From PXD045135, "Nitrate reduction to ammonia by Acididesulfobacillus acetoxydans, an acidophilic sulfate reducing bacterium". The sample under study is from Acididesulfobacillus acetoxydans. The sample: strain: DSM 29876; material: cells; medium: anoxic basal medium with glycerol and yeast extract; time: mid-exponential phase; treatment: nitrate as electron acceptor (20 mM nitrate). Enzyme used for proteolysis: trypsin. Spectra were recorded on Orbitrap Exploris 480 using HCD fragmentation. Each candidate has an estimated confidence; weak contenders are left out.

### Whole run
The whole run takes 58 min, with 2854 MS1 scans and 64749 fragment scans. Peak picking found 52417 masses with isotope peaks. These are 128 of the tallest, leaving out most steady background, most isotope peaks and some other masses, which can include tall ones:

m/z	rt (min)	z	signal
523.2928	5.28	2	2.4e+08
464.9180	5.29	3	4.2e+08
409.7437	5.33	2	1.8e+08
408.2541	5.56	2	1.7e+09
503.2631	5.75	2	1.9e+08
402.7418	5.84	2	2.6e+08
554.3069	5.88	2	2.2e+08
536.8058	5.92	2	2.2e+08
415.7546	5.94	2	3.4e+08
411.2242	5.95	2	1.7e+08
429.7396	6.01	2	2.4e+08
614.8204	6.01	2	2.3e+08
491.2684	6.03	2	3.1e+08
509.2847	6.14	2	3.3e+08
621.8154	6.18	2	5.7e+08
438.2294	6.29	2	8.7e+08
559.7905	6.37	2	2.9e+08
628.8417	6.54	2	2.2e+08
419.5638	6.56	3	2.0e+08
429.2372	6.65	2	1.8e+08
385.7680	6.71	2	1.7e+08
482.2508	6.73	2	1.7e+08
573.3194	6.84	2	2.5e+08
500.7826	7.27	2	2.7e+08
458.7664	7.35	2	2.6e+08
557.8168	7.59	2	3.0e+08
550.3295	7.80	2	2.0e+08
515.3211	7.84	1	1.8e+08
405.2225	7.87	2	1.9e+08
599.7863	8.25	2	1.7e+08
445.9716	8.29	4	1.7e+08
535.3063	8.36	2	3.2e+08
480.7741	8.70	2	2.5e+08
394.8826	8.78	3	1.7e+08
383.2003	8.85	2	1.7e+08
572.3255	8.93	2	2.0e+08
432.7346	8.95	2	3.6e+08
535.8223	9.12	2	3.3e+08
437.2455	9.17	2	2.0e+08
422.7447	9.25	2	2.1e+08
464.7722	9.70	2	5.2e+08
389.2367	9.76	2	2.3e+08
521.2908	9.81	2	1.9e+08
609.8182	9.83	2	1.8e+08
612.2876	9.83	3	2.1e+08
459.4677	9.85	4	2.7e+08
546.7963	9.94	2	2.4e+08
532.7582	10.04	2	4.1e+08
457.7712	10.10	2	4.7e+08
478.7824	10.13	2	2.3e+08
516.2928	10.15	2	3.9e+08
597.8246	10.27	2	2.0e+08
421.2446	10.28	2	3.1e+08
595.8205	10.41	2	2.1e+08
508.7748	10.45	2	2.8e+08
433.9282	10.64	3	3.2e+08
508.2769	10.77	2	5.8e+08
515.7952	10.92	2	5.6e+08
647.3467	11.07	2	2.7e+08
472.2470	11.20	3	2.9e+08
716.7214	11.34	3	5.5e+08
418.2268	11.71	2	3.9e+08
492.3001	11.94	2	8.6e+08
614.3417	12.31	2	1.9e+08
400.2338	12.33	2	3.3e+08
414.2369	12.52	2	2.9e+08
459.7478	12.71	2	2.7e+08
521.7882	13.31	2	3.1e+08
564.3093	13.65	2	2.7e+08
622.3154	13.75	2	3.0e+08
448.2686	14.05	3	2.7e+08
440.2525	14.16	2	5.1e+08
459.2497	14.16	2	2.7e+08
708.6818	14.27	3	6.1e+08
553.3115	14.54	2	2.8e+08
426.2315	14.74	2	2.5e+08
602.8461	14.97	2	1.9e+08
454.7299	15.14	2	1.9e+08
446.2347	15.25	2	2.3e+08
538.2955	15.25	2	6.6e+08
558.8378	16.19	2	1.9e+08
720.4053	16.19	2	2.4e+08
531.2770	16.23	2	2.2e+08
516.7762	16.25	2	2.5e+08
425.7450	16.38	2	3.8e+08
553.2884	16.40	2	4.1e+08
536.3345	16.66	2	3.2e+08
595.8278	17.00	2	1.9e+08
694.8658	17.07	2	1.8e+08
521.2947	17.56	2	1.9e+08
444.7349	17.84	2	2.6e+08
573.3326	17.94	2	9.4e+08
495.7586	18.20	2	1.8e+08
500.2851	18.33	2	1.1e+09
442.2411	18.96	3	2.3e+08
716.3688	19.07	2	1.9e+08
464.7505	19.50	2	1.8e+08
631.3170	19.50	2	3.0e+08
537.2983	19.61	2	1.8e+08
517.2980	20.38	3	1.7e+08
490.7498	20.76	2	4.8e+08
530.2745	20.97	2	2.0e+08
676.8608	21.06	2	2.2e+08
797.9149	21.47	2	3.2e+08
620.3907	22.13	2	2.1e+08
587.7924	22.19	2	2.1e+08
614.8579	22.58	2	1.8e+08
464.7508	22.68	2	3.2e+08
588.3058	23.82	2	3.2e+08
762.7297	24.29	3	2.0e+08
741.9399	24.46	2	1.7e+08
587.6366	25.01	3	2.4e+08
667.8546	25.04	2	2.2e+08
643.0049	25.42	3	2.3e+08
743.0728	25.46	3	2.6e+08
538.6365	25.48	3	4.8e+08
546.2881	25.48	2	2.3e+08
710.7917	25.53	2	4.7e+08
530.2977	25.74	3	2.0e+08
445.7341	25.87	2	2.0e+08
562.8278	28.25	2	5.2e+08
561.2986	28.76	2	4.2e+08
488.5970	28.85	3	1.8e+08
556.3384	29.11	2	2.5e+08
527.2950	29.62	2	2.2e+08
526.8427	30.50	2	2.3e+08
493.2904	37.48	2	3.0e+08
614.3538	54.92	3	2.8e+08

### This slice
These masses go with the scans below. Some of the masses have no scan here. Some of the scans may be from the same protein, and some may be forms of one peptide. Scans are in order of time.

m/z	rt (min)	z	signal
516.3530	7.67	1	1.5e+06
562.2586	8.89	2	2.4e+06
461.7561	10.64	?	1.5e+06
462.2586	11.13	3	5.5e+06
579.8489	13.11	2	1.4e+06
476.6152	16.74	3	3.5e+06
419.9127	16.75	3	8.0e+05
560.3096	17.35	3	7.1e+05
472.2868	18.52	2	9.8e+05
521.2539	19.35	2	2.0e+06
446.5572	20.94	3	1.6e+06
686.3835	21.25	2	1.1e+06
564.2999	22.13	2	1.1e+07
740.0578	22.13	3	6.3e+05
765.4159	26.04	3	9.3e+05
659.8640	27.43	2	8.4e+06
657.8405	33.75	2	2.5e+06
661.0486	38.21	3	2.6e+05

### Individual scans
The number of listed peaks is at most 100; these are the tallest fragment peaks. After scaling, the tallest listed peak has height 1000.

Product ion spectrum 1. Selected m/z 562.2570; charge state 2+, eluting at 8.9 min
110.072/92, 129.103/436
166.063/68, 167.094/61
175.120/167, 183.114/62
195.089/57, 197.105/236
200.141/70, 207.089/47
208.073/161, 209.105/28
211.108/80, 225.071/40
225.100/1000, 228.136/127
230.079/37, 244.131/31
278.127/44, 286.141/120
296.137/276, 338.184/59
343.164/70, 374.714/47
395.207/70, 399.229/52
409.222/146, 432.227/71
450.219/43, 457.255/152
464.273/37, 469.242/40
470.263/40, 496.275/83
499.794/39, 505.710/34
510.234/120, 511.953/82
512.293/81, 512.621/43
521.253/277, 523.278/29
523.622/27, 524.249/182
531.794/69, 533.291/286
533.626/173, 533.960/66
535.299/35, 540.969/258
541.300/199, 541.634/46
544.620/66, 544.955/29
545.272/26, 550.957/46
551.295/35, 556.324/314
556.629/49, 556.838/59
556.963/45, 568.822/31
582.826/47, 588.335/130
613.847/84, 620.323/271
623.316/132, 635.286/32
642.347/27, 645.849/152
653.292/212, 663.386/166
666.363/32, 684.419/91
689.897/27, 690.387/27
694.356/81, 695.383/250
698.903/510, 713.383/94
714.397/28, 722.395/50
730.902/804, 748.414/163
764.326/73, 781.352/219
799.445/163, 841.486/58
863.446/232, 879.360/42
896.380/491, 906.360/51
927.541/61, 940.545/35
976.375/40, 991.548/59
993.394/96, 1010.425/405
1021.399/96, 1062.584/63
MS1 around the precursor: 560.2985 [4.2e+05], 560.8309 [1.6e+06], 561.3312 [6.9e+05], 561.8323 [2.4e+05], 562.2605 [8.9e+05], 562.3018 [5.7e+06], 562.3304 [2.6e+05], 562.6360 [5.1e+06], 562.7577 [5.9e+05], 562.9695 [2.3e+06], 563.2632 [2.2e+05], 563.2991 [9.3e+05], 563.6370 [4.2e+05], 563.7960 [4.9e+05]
Identified fragments:
175.120 y1+
338.184 y2+
409.222 y3+
524.249 y4+
653.292 y5+
781.352 y6+
896.380 y7+
1010.425 y8+
505.710 y8++
228.136 b2+
343.164 b3+
635.286 y5-H2O+
764.326 y6-NH3+
879.360 y7-NH3+
993.394 y8-NH3+
211.108 b2-NH3+
200.141 a2+
Ranked matches:
1. INDQEDAYR [99%]
Probable second peptide in the scan: SHAVDLAKDKVAM[+15.9949]QR (3+), giving b2+ 225.100, b3+ 296.137, b4+ 395.207, y3+ 450.219, b5+ 510.234, y4+ 521.253, y5+ 620.323, b6+ 623.316, b7+ 694.356, y6+ 748.414, y7+ 863.446, y8+ 991.548, y9+ 1062.584

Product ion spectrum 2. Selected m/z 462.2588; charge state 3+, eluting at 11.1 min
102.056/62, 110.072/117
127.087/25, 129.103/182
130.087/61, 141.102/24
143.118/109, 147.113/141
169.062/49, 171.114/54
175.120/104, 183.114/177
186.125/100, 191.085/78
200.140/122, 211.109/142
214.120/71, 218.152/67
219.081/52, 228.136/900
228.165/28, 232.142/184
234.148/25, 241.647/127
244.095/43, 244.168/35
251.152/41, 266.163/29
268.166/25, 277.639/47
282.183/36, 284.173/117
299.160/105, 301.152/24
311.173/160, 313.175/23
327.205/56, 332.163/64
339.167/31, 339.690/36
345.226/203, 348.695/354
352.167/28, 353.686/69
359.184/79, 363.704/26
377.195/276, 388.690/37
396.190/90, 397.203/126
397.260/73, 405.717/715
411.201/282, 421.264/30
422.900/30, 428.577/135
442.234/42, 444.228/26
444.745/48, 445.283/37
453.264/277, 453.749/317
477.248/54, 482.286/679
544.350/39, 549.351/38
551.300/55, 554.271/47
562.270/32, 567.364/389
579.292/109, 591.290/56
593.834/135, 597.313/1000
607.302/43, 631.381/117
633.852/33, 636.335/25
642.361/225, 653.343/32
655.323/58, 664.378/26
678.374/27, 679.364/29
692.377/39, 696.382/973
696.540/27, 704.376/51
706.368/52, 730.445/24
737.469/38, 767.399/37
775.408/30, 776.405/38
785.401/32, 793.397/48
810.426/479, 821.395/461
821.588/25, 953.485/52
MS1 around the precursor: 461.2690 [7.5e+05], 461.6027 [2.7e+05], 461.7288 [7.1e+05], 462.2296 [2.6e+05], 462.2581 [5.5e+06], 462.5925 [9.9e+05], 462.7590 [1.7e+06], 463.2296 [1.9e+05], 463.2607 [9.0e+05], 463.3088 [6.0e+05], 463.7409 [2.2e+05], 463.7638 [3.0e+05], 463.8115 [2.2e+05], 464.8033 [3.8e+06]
Identified fragments:
147.113 y1+
218.152 y2+
445.283 y4+
544.350 y5+
631.381 y6+
730.445 y7+
593.834 y11++
642.361 y12++
428.577 y12+++
655.323 b6+
129.103 y1-H2O+
130.087 y1-NH3+
200.140 y2-H2O+
633.852 y12-NH3++
171.114 a2+
Ranked matches:
1. TPDRGQVSVNIAK [90%]
Probable second peptide in the scan: EGGIGIIHK (2+), giving b3+ 244.095, y2+ 284.173, y3+ 397.260, y5+ 567.364, y7+ 737.469

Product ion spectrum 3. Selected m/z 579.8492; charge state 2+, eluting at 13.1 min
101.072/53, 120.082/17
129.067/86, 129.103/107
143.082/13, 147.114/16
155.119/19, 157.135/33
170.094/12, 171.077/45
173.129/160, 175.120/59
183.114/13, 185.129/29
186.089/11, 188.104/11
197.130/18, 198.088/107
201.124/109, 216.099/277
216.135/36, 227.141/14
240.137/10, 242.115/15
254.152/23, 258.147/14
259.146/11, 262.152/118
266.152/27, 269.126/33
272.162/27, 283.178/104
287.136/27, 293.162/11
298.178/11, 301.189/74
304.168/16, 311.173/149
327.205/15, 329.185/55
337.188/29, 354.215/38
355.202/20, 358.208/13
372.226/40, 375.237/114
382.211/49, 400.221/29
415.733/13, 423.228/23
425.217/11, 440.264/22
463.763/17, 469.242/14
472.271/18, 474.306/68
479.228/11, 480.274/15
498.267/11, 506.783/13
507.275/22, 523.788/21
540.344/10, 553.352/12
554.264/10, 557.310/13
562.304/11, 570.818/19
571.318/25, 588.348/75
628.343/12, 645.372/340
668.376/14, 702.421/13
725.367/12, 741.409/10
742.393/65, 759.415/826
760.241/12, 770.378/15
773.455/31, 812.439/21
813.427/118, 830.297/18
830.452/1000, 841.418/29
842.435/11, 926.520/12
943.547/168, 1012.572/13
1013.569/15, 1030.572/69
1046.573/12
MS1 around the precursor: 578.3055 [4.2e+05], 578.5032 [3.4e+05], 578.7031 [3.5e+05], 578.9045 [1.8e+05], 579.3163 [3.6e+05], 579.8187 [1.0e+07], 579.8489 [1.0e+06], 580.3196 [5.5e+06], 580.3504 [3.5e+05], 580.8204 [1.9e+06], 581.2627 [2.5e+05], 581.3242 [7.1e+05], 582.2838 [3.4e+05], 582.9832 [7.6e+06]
Identified fragments:
147.114 y1+
702.421 y6+
773.455 y7+
943.547 y9+
216.135 b2+
1012.572 b10+
506.783 b10++
129.103 y1-H2O+
258.147 y2-NH3+
926.520 y9-NH3+
463.763 y9-NH3++
101.072 imm. Q
1013.569 b10+ M+1
Ranked matches:
1. SKGLASNILQK [50%]
Probable second peptide in the scan: ISKYDLPAPR (2+), giving y1+ 175.120, b2+ 201.124, y4+ 440.264, y5+ 553.352, y6+ 668.376, y9+ 1046.573

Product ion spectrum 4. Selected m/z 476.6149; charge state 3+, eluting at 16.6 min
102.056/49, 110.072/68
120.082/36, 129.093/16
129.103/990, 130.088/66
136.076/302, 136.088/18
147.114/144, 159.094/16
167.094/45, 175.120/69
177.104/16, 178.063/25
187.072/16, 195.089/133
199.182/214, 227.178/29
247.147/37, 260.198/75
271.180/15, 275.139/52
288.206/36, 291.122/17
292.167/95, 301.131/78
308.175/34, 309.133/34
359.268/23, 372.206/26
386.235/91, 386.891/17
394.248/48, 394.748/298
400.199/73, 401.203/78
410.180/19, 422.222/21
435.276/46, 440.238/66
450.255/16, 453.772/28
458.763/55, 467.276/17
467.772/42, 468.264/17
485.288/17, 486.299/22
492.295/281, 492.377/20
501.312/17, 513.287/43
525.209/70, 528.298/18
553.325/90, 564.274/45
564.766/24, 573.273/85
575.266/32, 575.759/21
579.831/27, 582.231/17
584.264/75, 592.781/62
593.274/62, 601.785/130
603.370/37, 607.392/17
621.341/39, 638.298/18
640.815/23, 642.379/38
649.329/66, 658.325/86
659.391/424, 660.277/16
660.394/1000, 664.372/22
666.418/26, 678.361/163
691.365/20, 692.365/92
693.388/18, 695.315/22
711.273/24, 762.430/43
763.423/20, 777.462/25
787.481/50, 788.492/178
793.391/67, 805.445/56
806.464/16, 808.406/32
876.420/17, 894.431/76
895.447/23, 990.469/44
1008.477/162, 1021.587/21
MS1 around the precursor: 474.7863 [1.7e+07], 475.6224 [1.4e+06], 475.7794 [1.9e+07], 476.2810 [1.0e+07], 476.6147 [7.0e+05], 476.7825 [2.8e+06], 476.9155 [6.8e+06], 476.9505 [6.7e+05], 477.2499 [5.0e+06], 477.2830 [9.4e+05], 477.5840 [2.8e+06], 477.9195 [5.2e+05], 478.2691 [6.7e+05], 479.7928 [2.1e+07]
Identified fragments:
175.120 y1+
440.238 y3+
553.325 y4+
1021.587 y10+
579.831 y11++
386.891 y11+++
762.430 b9+
110.072 imm. H
Ranked matches:
1. GIVHGAGGLLLQHR [90%]
Probable second peptide in the scan: LIGHNTDGEGFIR (3+), giving b2+ 227.178, y2+ 288.206, y3+ 435.276, y4+ 492.295, y5+ 621.341, y6+ 678.361, y7+ 793.391, y8+ 894.431, y9+ 1008.477

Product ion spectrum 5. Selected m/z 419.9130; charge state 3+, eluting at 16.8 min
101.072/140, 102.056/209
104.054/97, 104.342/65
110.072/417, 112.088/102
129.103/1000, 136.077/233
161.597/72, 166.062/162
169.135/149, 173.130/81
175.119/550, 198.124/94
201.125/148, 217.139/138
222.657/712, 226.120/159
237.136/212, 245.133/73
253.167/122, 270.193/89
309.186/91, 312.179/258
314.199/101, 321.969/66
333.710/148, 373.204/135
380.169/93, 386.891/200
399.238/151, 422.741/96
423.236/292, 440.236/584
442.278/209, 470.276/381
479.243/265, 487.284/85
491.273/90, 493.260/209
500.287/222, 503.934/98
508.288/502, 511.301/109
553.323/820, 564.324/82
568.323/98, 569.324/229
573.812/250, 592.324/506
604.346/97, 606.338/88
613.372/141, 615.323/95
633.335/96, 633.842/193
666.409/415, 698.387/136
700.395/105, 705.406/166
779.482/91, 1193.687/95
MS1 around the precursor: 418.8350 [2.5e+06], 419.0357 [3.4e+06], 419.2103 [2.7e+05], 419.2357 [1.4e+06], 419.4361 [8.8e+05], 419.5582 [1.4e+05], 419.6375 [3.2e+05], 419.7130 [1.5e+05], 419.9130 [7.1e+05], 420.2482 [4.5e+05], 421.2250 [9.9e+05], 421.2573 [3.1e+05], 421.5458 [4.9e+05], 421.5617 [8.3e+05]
Relative to scan 4, this peptide measures about 170.11 Da lighter. The two peak together, so the shorter may have broken off the longer in the ion source. Shared peaks include that scan's y1+, y3+, y4+ and y11+++. Moved by the same mass: scan 4's b9+ to 592.324 (b7+ here).
Identified fragments:
175.119 y1+
312.179 y2+
440.236 y3+
553.323 y4+
666.409 y5+
333.710 y5++
779.482 y6+
511.301 y10++
386.891 y11+++
237.136 b2+
479.243 b6+
592.324 b7+
705.406 b8+
564.324 a7+
101.072 imm. Q
110.072 imm. H
112.088 imm. R-NH3
Ranked matches:
1. VHGAGGLLLQHR [99%]

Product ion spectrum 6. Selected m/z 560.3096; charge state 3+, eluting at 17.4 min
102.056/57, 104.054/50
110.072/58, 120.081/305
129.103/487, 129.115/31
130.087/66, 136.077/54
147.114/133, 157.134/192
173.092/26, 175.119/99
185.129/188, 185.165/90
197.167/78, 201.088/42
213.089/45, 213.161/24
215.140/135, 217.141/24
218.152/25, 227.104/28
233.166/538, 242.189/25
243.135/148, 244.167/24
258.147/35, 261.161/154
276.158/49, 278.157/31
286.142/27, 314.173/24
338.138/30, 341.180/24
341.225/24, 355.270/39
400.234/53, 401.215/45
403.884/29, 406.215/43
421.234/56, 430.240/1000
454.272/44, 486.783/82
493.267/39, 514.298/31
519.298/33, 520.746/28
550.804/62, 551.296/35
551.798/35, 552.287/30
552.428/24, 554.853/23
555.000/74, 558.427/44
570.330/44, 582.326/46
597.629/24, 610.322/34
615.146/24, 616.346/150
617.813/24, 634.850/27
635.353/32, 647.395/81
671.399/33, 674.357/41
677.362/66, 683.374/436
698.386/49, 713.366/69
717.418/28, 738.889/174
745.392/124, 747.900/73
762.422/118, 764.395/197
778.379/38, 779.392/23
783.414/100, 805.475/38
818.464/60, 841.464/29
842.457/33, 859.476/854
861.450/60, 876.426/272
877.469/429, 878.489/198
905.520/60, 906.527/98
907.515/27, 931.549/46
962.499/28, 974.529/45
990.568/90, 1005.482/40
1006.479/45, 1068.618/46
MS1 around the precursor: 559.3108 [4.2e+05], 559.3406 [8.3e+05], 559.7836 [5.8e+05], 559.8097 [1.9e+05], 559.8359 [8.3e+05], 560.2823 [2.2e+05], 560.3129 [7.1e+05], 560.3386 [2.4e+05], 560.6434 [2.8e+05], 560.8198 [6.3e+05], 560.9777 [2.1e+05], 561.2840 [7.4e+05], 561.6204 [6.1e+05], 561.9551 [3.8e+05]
Identified fragments:
147.114 y1+
276.158 y2+
717.418 y6+
818.464 y7+
931.549 y8+
1068.618 y9+
570.330 y10++
634.850 y11++
683.374 y12++
747.900 y13++
783.414 y14++
185.129 b2+
314.173 b3+
861.450 b8+
962.499 b9+
129.103 y1-H2O+
130.087 y1-NH3+
258.147 y2-H2O+
738.889 y13-H2O++
157.134 a2+
102.056 imm. E
110.072 imm. H
635.353 y11++ M+1
Ranked matches:
1. LAEPEAHLTEALKEK [99%]

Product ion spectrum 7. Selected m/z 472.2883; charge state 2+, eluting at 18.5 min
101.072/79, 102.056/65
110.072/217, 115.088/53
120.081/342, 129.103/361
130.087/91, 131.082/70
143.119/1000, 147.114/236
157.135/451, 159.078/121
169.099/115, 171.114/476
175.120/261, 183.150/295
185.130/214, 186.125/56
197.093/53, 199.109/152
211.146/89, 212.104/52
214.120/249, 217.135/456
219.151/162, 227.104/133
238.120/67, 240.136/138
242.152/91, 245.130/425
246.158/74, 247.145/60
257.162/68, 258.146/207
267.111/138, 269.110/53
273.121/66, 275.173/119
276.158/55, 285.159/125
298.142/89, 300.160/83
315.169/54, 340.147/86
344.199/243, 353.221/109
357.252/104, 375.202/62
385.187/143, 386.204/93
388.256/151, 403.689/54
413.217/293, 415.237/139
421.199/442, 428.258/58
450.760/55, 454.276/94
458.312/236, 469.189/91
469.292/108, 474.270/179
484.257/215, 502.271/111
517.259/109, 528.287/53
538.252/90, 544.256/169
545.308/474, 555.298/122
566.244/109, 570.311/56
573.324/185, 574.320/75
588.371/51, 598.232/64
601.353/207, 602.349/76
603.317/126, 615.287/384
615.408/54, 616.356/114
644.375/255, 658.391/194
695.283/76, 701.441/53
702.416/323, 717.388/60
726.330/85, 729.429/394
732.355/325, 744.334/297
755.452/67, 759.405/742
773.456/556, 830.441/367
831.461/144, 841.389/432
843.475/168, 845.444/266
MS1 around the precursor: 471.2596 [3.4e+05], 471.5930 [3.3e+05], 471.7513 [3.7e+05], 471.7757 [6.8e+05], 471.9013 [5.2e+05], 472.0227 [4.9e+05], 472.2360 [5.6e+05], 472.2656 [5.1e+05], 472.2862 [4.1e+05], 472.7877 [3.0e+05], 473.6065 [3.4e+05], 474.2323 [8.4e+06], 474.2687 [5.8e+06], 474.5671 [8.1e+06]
Identified fragments:
147.114 y1+
275.173 y2+
388.256 y3+
702.416 y6+
773.456 y7+
171.114 b2+
242.152 b3+
129.103 y1-H2O+
130.087 y1-NH3+
257.162 y2-H2O+
258.146 y2-NH3+
755.452 y7-H2O+
143.119 a2+
101.072 imm. Q
Ranked matches:
1. GLASNILQK [90%]

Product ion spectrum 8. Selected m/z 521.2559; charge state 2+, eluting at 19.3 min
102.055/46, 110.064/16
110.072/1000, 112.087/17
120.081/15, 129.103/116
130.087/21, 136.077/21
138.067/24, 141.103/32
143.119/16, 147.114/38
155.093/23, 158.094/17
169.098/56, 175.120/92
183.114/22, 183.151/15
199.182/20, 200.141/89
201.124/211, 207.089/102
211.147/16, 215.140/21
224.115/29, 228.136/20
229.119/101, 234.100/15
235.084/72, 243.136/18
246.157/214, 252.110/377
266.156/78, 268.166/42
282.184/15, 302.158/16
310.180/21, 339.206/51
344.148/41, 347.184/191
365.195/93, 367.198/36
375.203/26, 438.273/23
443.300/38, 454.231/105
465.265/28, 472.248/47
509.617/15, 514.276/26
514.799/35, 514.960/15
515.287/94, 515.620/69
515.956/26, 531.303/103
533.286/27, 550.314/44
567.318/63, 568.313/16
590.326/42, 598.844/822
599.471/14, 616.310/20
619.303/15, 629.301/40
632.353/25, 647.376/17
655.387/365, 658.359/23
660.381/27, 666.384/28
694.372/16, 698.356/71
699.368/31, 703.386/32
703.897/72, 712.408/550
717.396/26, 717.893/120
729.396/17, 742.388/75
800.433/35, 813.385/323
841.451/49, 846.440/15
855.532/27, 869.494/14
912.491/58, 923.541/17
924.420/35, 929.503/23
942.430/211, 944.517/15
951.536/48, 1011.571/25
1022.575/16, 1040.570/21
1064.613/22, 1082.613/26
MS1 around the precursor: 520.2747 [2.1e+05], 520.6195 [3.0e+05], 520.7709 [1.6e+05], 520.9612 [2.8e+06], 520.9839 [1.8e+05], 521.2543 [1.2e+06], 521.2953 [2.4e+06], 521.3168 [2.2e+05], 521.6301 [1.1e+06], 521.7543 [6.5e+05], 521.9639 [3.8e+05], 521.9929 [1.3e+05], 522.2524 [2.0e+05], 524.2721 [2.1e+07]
Identified fragments:
147.114 y1+
310.180 y2+
367.198 y3+
454.231 y4+
567.318 y5+
698.356 y6+
813.385 y7+
942.430 y8+
229.119 b2+
344.148 b3+
129.103 y1-H2O+
130.087 y1-NH3+
924.420 y8-H2O+
201.124 a2+
102.055 imm. E
136.077 imm. Y
Ranked matches:
1. VEDMLSGYK [99%]
Probable second peptide in the scan: HNLPAVAVLDREAR (3+), giving y1+ 175.120, y2+ 246.157, b2+ 252.110, b3+ 365.195, y3+ 375.203, y4+ 531.303, b5+ 533.286, b6+ 632.353

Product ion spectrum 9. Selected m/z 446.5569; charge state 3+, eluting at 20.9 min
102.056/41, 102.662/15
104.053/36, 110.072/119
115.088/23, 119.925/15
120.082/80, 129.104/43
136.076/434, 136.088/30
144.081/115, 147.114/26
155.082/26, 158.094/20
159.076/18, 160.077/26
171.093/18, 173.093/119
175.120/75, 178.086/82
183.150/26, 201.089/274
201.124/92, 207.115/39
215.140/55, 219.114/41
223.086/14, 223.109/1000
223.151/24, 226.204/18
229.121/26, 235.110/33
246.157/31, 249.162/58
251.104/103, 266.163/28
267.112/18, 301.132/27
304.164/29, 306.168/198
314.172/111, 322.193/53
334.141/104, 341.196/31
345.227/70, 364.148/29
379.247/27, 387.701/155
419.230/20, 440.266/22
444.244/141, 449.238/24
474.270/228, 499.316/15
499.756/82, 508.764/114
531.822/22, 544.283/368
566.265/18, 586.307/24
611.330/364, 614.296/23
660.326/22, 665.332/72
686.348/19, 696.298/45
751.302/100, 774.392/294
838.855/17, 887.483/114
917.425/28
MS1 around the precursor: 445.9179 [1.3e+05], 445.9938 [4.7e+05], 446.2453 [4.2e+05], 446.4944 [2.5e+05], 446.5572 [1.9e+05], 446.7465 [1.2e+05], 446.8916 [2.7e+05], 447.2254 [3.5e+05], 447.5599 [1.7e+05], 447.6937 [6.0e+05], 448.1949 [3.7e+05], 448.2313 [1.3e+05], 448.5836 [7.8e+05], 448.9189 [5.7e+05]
Identified fragments:
175.120 y1+
246.157 y2+
345.227 y3+
474.270 y4+
611.330 y5+
306.168 y5++
774.392 y6+
387.701 y6++
887.483 y7+
444.244 y7++
508.764 y8++
544.283 y9++
251.104 b2+
158.094 y1-NH3+
499.756 y8-H2O++
223.109 a2+
173.093 int AE-CO
201.089 int AE
201.124 int EV-CO
207.115 int YA-CO
229.121 int EV
235.110 int YA
267.112 int HE
301.132 int YH
314.172 int AEL
102.056 imm. E
110.072 imm. H
136.076 imm. Y
Ranked matches:
1. SYAELYHEVAR [99%]

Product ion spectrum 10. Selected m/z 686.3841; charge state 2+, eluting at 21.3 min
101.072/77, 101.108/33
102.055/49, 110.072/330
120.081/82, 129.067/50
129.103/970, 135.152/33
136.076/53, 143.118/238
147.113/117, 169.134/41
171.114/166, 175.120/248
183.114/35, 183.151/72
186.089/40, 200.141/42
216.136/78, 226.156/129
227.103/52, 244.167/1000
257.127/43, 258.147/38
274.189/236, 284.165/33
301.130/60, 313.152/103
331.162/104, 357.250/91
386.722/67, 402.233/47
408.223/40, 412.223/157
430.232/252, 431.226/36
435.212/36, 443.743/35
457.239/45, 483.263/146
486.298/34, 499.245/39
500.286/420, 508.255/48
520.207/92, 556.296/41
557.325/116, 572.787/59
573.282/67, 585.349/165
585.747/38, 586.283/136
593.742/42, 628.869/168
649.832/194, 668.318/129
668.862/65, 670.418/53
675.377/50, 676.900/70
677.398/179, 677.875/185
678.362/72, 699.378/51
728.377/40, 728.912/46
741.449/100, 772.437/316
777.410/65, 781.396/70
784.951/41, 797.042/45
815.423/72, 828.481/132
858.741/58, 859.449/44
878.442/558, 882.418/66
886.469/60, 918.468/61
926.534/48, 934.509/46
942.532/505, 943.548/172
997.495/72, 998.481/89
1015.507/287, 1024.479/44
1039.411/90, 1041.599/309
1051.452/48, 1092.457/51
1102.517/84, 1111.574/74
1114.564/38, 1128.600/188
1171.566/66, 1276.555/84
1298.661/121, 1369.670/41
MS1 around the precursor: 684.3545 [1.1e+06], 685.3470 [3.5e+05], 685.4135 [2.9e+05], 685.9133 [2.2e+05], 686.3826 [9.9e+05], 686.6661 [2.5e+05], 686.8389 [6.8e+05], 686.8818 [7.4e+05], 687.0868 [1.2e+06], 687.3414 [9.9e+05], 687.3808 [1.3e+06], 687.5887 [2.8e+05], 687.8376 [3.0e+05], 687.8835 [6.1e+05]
Identified fragments:
147.113 y1+
244.167 y2+
357.250 y3+
486.298 y4+
557.325 y5+
670.418 y6+
741.449 y7+
828.481 y8+
942.532 y9+
1041.599 y10+
585.349 y11++
628.869 y12++
331.162 b3+
430.232 b4+
815.423 b8+
408.223 b8++
886.469 b9+
443.743 b9++
1015.507 b10+
508.255 b10++
1128.600 b11+
129.103 y1-H2O+
226.156 y2-H2O+
313.152 b3-H2O+
412.223 b4-H2O+
997.495 b10-H2O+
998.481 b10-NH3+
499.245 b10-H2O++
1111.574 b11-NH3+
556.296 b11-NH3++
677.875 precursor-NH3++
101.108 imm. K
102.055 imm. E
Ranked matches:
1. DSKVNSALAEIPK [99%]

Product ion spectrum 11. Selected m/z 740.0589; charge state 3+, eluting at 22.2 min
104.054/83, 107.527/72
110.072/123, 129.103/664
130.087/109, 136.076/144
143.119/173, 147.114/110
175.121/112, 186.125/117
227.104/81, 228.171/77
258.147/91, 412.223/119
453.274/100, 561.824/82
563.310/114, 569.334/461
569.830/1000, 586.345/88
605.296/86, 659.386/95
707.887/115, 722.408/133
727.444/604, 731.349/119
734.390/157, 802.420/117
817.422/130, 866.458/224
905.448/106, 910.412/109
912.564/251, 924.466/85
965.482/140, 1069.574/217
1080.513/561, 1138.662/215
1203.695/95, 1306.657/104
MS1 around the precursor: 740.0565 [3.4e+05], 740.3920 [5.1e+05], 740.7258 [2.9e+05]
Identified fragments:
147.114 y1+
727.444 y6+
912.564 y8+
1138.662 y10+
569.830 y10++
866.458 y15++
586.345 b6+
802.420 b8+
965.482 b9+
1080.513 b10+
129.103 y1-H2O+
130.087 y1-NH3+
258.147 y2-NH3+
143.119 a2+
734.390 precursor-NH3+++
186.125 int GK
227.104 int PE
228.171 int KV
412.223 int PEGK
453.274 int PLLE
104.054 imm. M
136.076 imm. Y
Ranked matches:
1. GLGMKVESYDPEGKPLLEQK [90%]

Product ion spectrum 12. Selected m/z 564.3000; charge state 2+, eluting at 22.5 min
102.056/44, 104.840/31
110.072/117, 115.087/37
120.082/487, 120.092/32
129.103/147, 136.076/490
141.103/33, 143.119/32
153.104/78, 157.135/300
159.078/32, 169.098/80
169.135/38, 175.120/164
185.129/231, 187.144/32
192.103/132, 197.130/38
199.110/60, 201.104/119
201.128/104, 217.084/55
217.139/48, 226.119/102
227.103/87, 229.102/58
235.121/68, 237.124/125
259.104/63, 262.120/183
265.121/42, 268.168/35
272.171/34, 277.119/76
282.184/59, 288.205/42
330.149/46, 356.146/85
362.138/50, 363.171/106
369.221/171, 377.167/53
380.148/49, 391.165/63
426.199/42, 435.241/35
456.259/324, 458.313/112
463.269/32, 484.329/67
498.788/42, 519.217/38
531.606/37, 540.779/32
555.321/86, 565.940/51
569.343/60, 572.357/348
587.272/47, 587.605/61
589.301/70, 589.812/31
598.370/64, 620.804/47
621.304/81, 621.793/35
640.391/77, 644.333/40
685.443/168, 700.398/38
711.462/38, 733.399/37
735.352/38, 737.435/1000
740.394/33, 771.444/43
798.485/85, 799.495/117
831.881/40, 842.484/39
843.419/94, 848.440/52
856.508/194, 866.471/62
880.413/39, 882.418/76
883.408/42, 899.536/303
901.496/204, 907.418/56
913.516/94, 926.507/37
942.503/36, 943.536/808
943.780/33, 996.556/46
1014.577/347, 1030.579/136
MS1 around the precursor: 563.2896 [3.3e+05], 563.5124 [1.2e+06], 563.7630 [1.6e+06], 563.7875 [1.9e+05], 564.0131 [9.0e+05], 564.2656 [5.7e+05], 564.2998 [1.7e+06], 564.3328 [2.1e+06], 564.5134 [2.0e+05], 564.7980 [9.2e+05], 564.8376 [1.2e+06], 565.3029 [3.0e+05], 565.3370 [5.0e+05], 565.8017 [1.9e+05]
Identified fragments:
175.120 y1+
272.171 y2+
456.259 y4+
569.343 y5+
737.435 y7+
369.221 y7++
866.471 y8+
262.120 b3+
391.165 b4+
363.171 a4+
282.184 int PAL
102.056 imm. E
120.082 imm. F
Ranked matches:
1. GGFEPALPSPR [99%]

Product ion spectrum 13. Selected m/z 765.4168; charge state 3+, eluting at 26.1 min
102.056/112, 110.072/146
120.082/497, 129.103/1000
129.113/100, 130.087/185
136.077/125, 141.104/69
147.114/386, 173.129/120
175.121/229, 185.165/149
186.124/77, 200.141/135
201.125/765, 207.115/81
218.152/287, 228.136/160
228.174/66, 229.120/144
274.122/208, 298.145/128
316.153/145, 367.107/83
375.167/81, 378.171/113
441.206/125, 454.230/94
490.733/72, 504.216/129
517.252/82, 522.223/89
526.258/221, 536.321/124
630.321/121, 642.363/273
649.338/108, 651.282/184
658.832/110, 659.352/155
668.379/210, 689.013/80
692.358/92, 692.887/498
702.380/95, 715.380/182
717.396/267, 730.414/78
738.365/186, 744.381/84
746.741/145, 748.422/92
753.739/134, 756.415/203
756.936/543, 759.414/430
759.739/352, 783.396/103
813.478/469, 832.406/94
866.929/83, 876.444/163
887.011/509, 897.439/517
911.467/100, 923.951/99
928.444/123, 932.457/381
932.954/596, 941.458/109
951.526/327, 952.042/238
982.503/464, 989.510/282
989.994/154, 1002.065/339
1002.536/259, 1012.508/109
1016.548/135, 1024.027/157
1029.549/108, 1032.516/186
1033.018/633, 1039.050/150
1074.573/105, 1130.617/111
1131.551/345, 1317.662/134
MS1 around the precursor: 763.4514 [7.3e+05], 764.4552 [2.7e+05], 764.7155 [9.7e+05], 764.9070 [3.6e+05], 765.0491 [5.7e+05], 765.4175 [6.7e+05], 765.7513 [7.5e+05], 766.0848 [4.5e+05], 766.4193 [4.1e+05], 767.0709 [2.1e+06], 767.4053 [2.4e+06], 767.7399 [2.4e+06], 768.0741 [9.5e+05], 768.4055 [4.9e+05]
Compared with scan 2, this peptide measures about 909.47 Da heavier. The peaks in common include that scan's y1+, y2+ and y12++.
Identified fragments:
147.114 y1+
218.152 y2+
536.321 y10++
642.363 y12++
692.887 y13++
756.936 y14++
813.478 y15++
887.011 y16++
951.526 y17++
1002.065 y18++
668.379 y18+++
717.396 y19+++
522.223 b5+
982.503 b18++
1039.050 b19++
1074.573 b20++
129.103 y1-H2O+
130.087 y1-NH3+
200.141 y2-H2O+
201.125 y2-NH3+
748.422 y14-NH3++
274.122 b3-H2O+
375.167 b4-H2O+
504.216 b5-H2O+
651.282 b6-H2O+
759.414 precursor-H2O+++
759.739 precursor-NH3+++
228.136 int QV
378.171 int FTE
102.056 imm. E
120.082 imm. F
129.113 imm. R
Ranked matches:
1. GSFTEFIKTPDRGQVSVNIAK [99%]

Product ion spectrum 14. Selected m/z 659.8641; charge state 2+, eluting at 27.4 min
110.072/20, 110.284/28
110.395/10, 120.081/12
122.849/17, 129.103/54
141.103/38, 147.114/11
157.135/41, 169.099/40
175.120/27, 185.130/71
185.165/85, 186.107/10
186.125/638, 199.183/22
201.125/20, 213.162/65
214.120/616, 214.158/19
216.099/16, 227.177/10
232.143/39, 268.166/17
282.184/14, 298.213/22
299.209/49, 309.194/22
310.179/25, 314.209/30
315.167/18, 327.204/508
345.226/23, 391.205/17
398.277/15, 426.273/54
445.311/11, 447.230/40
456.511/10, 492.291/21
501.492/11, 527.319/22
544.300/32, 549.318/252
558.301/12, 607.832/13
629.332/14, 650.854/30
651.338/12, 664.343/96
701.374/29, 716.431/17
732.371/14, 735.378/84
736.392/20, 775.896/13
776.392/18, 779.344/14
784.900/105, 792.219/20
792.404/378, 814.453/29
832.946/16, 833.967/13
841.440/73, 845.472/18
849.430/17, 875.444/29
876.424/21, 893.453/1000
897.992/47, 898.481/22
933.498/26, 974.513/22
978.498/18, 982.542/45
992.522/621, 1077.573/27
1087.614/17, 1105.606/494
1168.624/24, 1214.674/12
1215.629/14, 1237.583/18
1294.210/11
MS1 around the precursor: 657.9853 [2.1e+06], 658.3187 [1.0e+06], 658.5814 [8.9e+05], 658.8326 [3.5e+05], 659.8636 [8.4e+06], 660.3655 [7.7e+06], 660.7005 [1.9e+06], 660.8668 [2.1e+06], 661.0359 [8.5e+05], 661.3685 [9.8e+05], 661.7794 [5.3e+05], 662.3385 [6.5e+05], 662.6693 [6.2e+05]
Identified fragments:
175.120 y1+
232.143 y2+
345.226 y3+
492.291 y4+
549.318 y5+
664.343 y6+
735.378 y7+
792.404 y8+
893.453 y9+
447.230 y9++
992.522 y10+
1105.606 y11+
214.120 b2+
327.204 b3+
426.273 b4+
527.319 b5+
875.444 y9-H2O+
876.424 y9-NH3+
544.300 y11-H2O++
309.194 b3-H2O+
310.179 b3-NH3+
186.125 a2+
299.209 a3+
398.277 a4+
650.854 precursor-H2O++
185.165 int VL-CO
201.125 int VT
213.162 int VL
314.209 int LVT
120.081 imm. F
Ranked matches:
1. NVLVTGADGFIGR [99%]
Probable second peptide in the scan: LALLSQNAWHEAAELGKK (3+), giving y1+ 147.114, b2+ 185.130, b3+ 298.213, y7+ 716.431, y8+ 845.472, y9+ 982.542, y10+ 1168.624

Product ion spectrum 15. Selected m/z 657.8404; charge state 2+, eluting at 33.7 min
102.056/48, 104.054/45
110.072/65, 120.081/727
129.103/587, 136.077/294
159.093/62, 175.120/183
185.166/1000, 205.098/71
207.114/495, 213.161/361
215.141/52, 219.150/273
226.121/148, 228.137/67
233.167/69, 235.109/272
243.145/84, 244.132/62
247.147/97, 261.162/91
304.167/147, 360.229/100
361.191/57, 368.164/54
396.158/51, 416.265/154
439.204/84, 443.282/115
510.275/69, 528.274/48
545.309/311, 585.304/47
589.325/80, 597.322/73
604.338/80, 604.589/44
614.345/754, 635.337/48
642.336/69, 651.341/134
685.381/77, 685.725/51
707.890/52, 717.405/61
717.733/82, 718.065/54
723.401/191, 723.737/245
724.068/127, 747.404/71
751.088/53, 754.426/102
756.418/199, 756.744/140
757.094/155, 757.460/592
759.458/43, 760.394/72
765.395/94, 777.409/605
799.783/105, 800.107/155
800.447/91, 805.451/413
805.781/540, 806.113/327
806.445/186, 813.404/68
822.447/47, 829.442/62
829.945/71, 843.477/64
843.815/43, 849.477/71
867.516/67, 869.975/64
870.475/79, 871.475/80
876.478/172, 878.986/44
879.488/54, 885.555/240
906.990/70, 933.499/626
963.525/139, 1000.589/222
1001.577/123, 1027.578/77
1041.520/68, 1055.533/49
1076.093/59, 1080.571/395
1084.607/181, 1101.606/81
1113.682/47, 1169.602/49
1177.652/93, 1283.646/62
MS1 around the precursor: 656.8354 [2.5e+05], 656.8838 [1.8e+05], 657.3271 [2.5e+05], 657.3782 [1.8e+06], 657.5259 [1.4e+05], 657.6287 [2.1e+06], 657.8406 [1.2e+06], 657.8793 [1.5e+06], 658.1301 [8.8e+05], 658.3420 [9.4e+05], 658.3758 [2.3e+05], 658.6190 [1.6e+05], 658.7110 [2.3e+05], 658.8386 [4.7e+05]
Identified fragments:
175.120 y1+
614.345 y5+
777.409 y6+
876.478 y7+
933.499 y8+
1080.571 y9+
235.109 b2+
439.204 b4+
597.322 y5-NH3+
207.114 a2+
304.167 int FGV
368.164 int YFG
120.081 imm. F
136.077 imm. Y
159.093 imm. W
Ranked matches:
1. AYFGVYPGVWR [99%]
Probable second peptide in the scan: VIFVNKLDRENANLDKVLEQLR (4+), giving b2+ 213.161, b3+ 360.229, y3+ 416.265, y4+ 545.309, y6+ 757.460, y7+ 885.555, y8+ 1000.589

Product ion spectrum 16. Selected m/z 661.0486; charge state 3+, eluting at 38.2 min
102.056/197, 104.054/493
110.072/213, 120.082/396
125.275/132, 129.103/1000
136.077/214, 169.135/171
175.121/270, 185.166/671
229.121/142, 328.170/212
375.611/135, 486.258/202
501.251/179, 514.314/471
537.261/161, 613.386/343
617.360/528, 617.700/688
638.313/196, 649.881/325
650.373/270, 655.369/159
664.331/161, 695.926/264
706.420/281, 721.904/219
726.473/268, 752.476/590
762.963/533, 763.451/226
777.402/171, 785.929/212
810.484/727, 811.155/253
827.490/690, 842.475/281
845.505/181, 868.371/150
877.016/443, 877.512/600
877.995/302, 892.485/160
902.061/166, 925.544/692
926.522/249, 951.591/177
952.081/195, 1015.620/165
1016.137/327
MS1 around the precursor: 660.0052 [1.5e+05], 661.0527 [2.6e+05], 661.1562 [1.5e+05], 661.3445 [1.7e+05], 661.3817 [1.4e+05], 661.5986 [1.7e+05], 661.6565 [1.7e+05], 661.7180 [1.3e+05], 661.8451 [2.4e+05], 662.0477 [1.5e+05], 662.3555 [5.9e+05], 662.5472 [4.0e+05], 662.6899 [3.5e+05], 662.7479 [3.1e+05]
Identified fragments:
175.121 y1+
514.314 y5+
613.386 y6+
726.473 y7+
649.881 y12++
706.420 y13++
762.963 y14++
827.490 y15++
877.016 y16++
925.544 y17++
328.170 b3+
951.591 y9-H2O+
655.369 precursor-NH3+++
486.258 int ELDK
102.056 imm. E
104.054 imm. M
877.512 y16++ M+1
Ranked matches:
1. MPVELLSELDKLVGPGKR [99%]

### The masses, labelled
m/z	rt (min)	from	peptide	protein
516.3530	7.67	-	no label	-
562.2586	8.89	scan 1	INDQEDAYR	Glycosyl transferase 2 (A0A8S0WKS4)
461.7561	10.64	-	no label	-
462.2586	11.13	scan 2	TPDRGQVSVNIAK	NAD dependent epimerase/dehydratase family (A0A8S0WI76)
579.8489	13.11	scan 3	SKGLASNILQK (only a guess)	HD/PDEase domain protein (A0A8S0VXF6), if the peptide is right
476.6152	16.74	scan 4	GIVHGAGGLLLQHR	Acetoacetate-CoA ligase/acetate-CoA ligase (A0A8S0WDS1)
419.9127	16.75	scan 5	VHGAGGLLLQHR	Acetoacetate-CoA ligase/acetate-CoA ligase (A0A8S0WDS1)
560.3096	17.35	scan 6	LAEPEAHLTEALKEK	Acetoacetate-CoA ligase/acetate-CoA ligase (A0A8S0WDS1)
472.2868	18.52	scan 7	GLASNILQK	HD/PDEase domain protein (A0A8S0VXF6)
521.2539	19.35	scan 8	VEDMLSGYK	Glycosyl transferase 2 (A0A8S0WKS4)
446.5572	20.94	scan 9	SYAELYHEVAR	Acetoacetate-CoA ligase/acetate-CoA ligase (A0A8S0WDS1)
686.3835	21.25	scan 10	DSKVNSALAEIPK	Acetoacetate-CoA ligase/acetate-CoA ligase (A0A8S0WDS1)
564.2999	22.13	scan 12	GGFEPALPSPR	NAD dependent epimerase/dehydratase family (A0A8S0WI76)
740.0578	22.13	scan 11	GLGMKVESYDPEGKPLLEQK	Acetoacetate-CoA ligase/acetate-CoA ligase (A0A8S0WDS1)
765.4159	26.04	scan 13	GSFTEFIKTPDRGQVSVNIAK	NAD dependent epimerase/dehydratase family (A0A8S0WI76)
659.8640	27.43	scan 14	NVLVTGADGFIGR	NAD dependent epimerase/dehydratase family (A0A8S0WI76)
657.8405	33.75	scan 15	AYFGVYPGVWR	Acetoacetate-CoA ligase/acetate-CoA ligase (A0A8S0WDS1)
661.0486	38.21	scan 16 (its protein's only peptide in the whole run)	MPVELLSELDKLVGPGKR	Uncharacterized protein (A0A8S0WYI1) (rests on one peptide)

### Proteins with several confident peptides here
- Scans 1 and 8: 2 peptides of Glycosyl transferase 2 (DEACI_0190, A0A8S0WKS4). These scans cover residues 112-120 and 142-150 of its 305 residues.
- Scans 2, 12, 13 and 14: 4 peptides of NAD dependent epimerase/dehydratase family (DEACI_2086, A0A8S0WI76). These scans cover residues 3-15, 187-197 and 269-289 of its 378 residues.
- Scans 4, 5, 6, 9, 10, 11 and 15: 7 peptides of Acetoacetate-CoA ligase/acetate-CoA ligase (DEACI_0118, A0A8S0WDS1). These scans cover residues 116-126, 230-242, 363-376, 527-546, 574-584 and 651-665 of its 735 residues.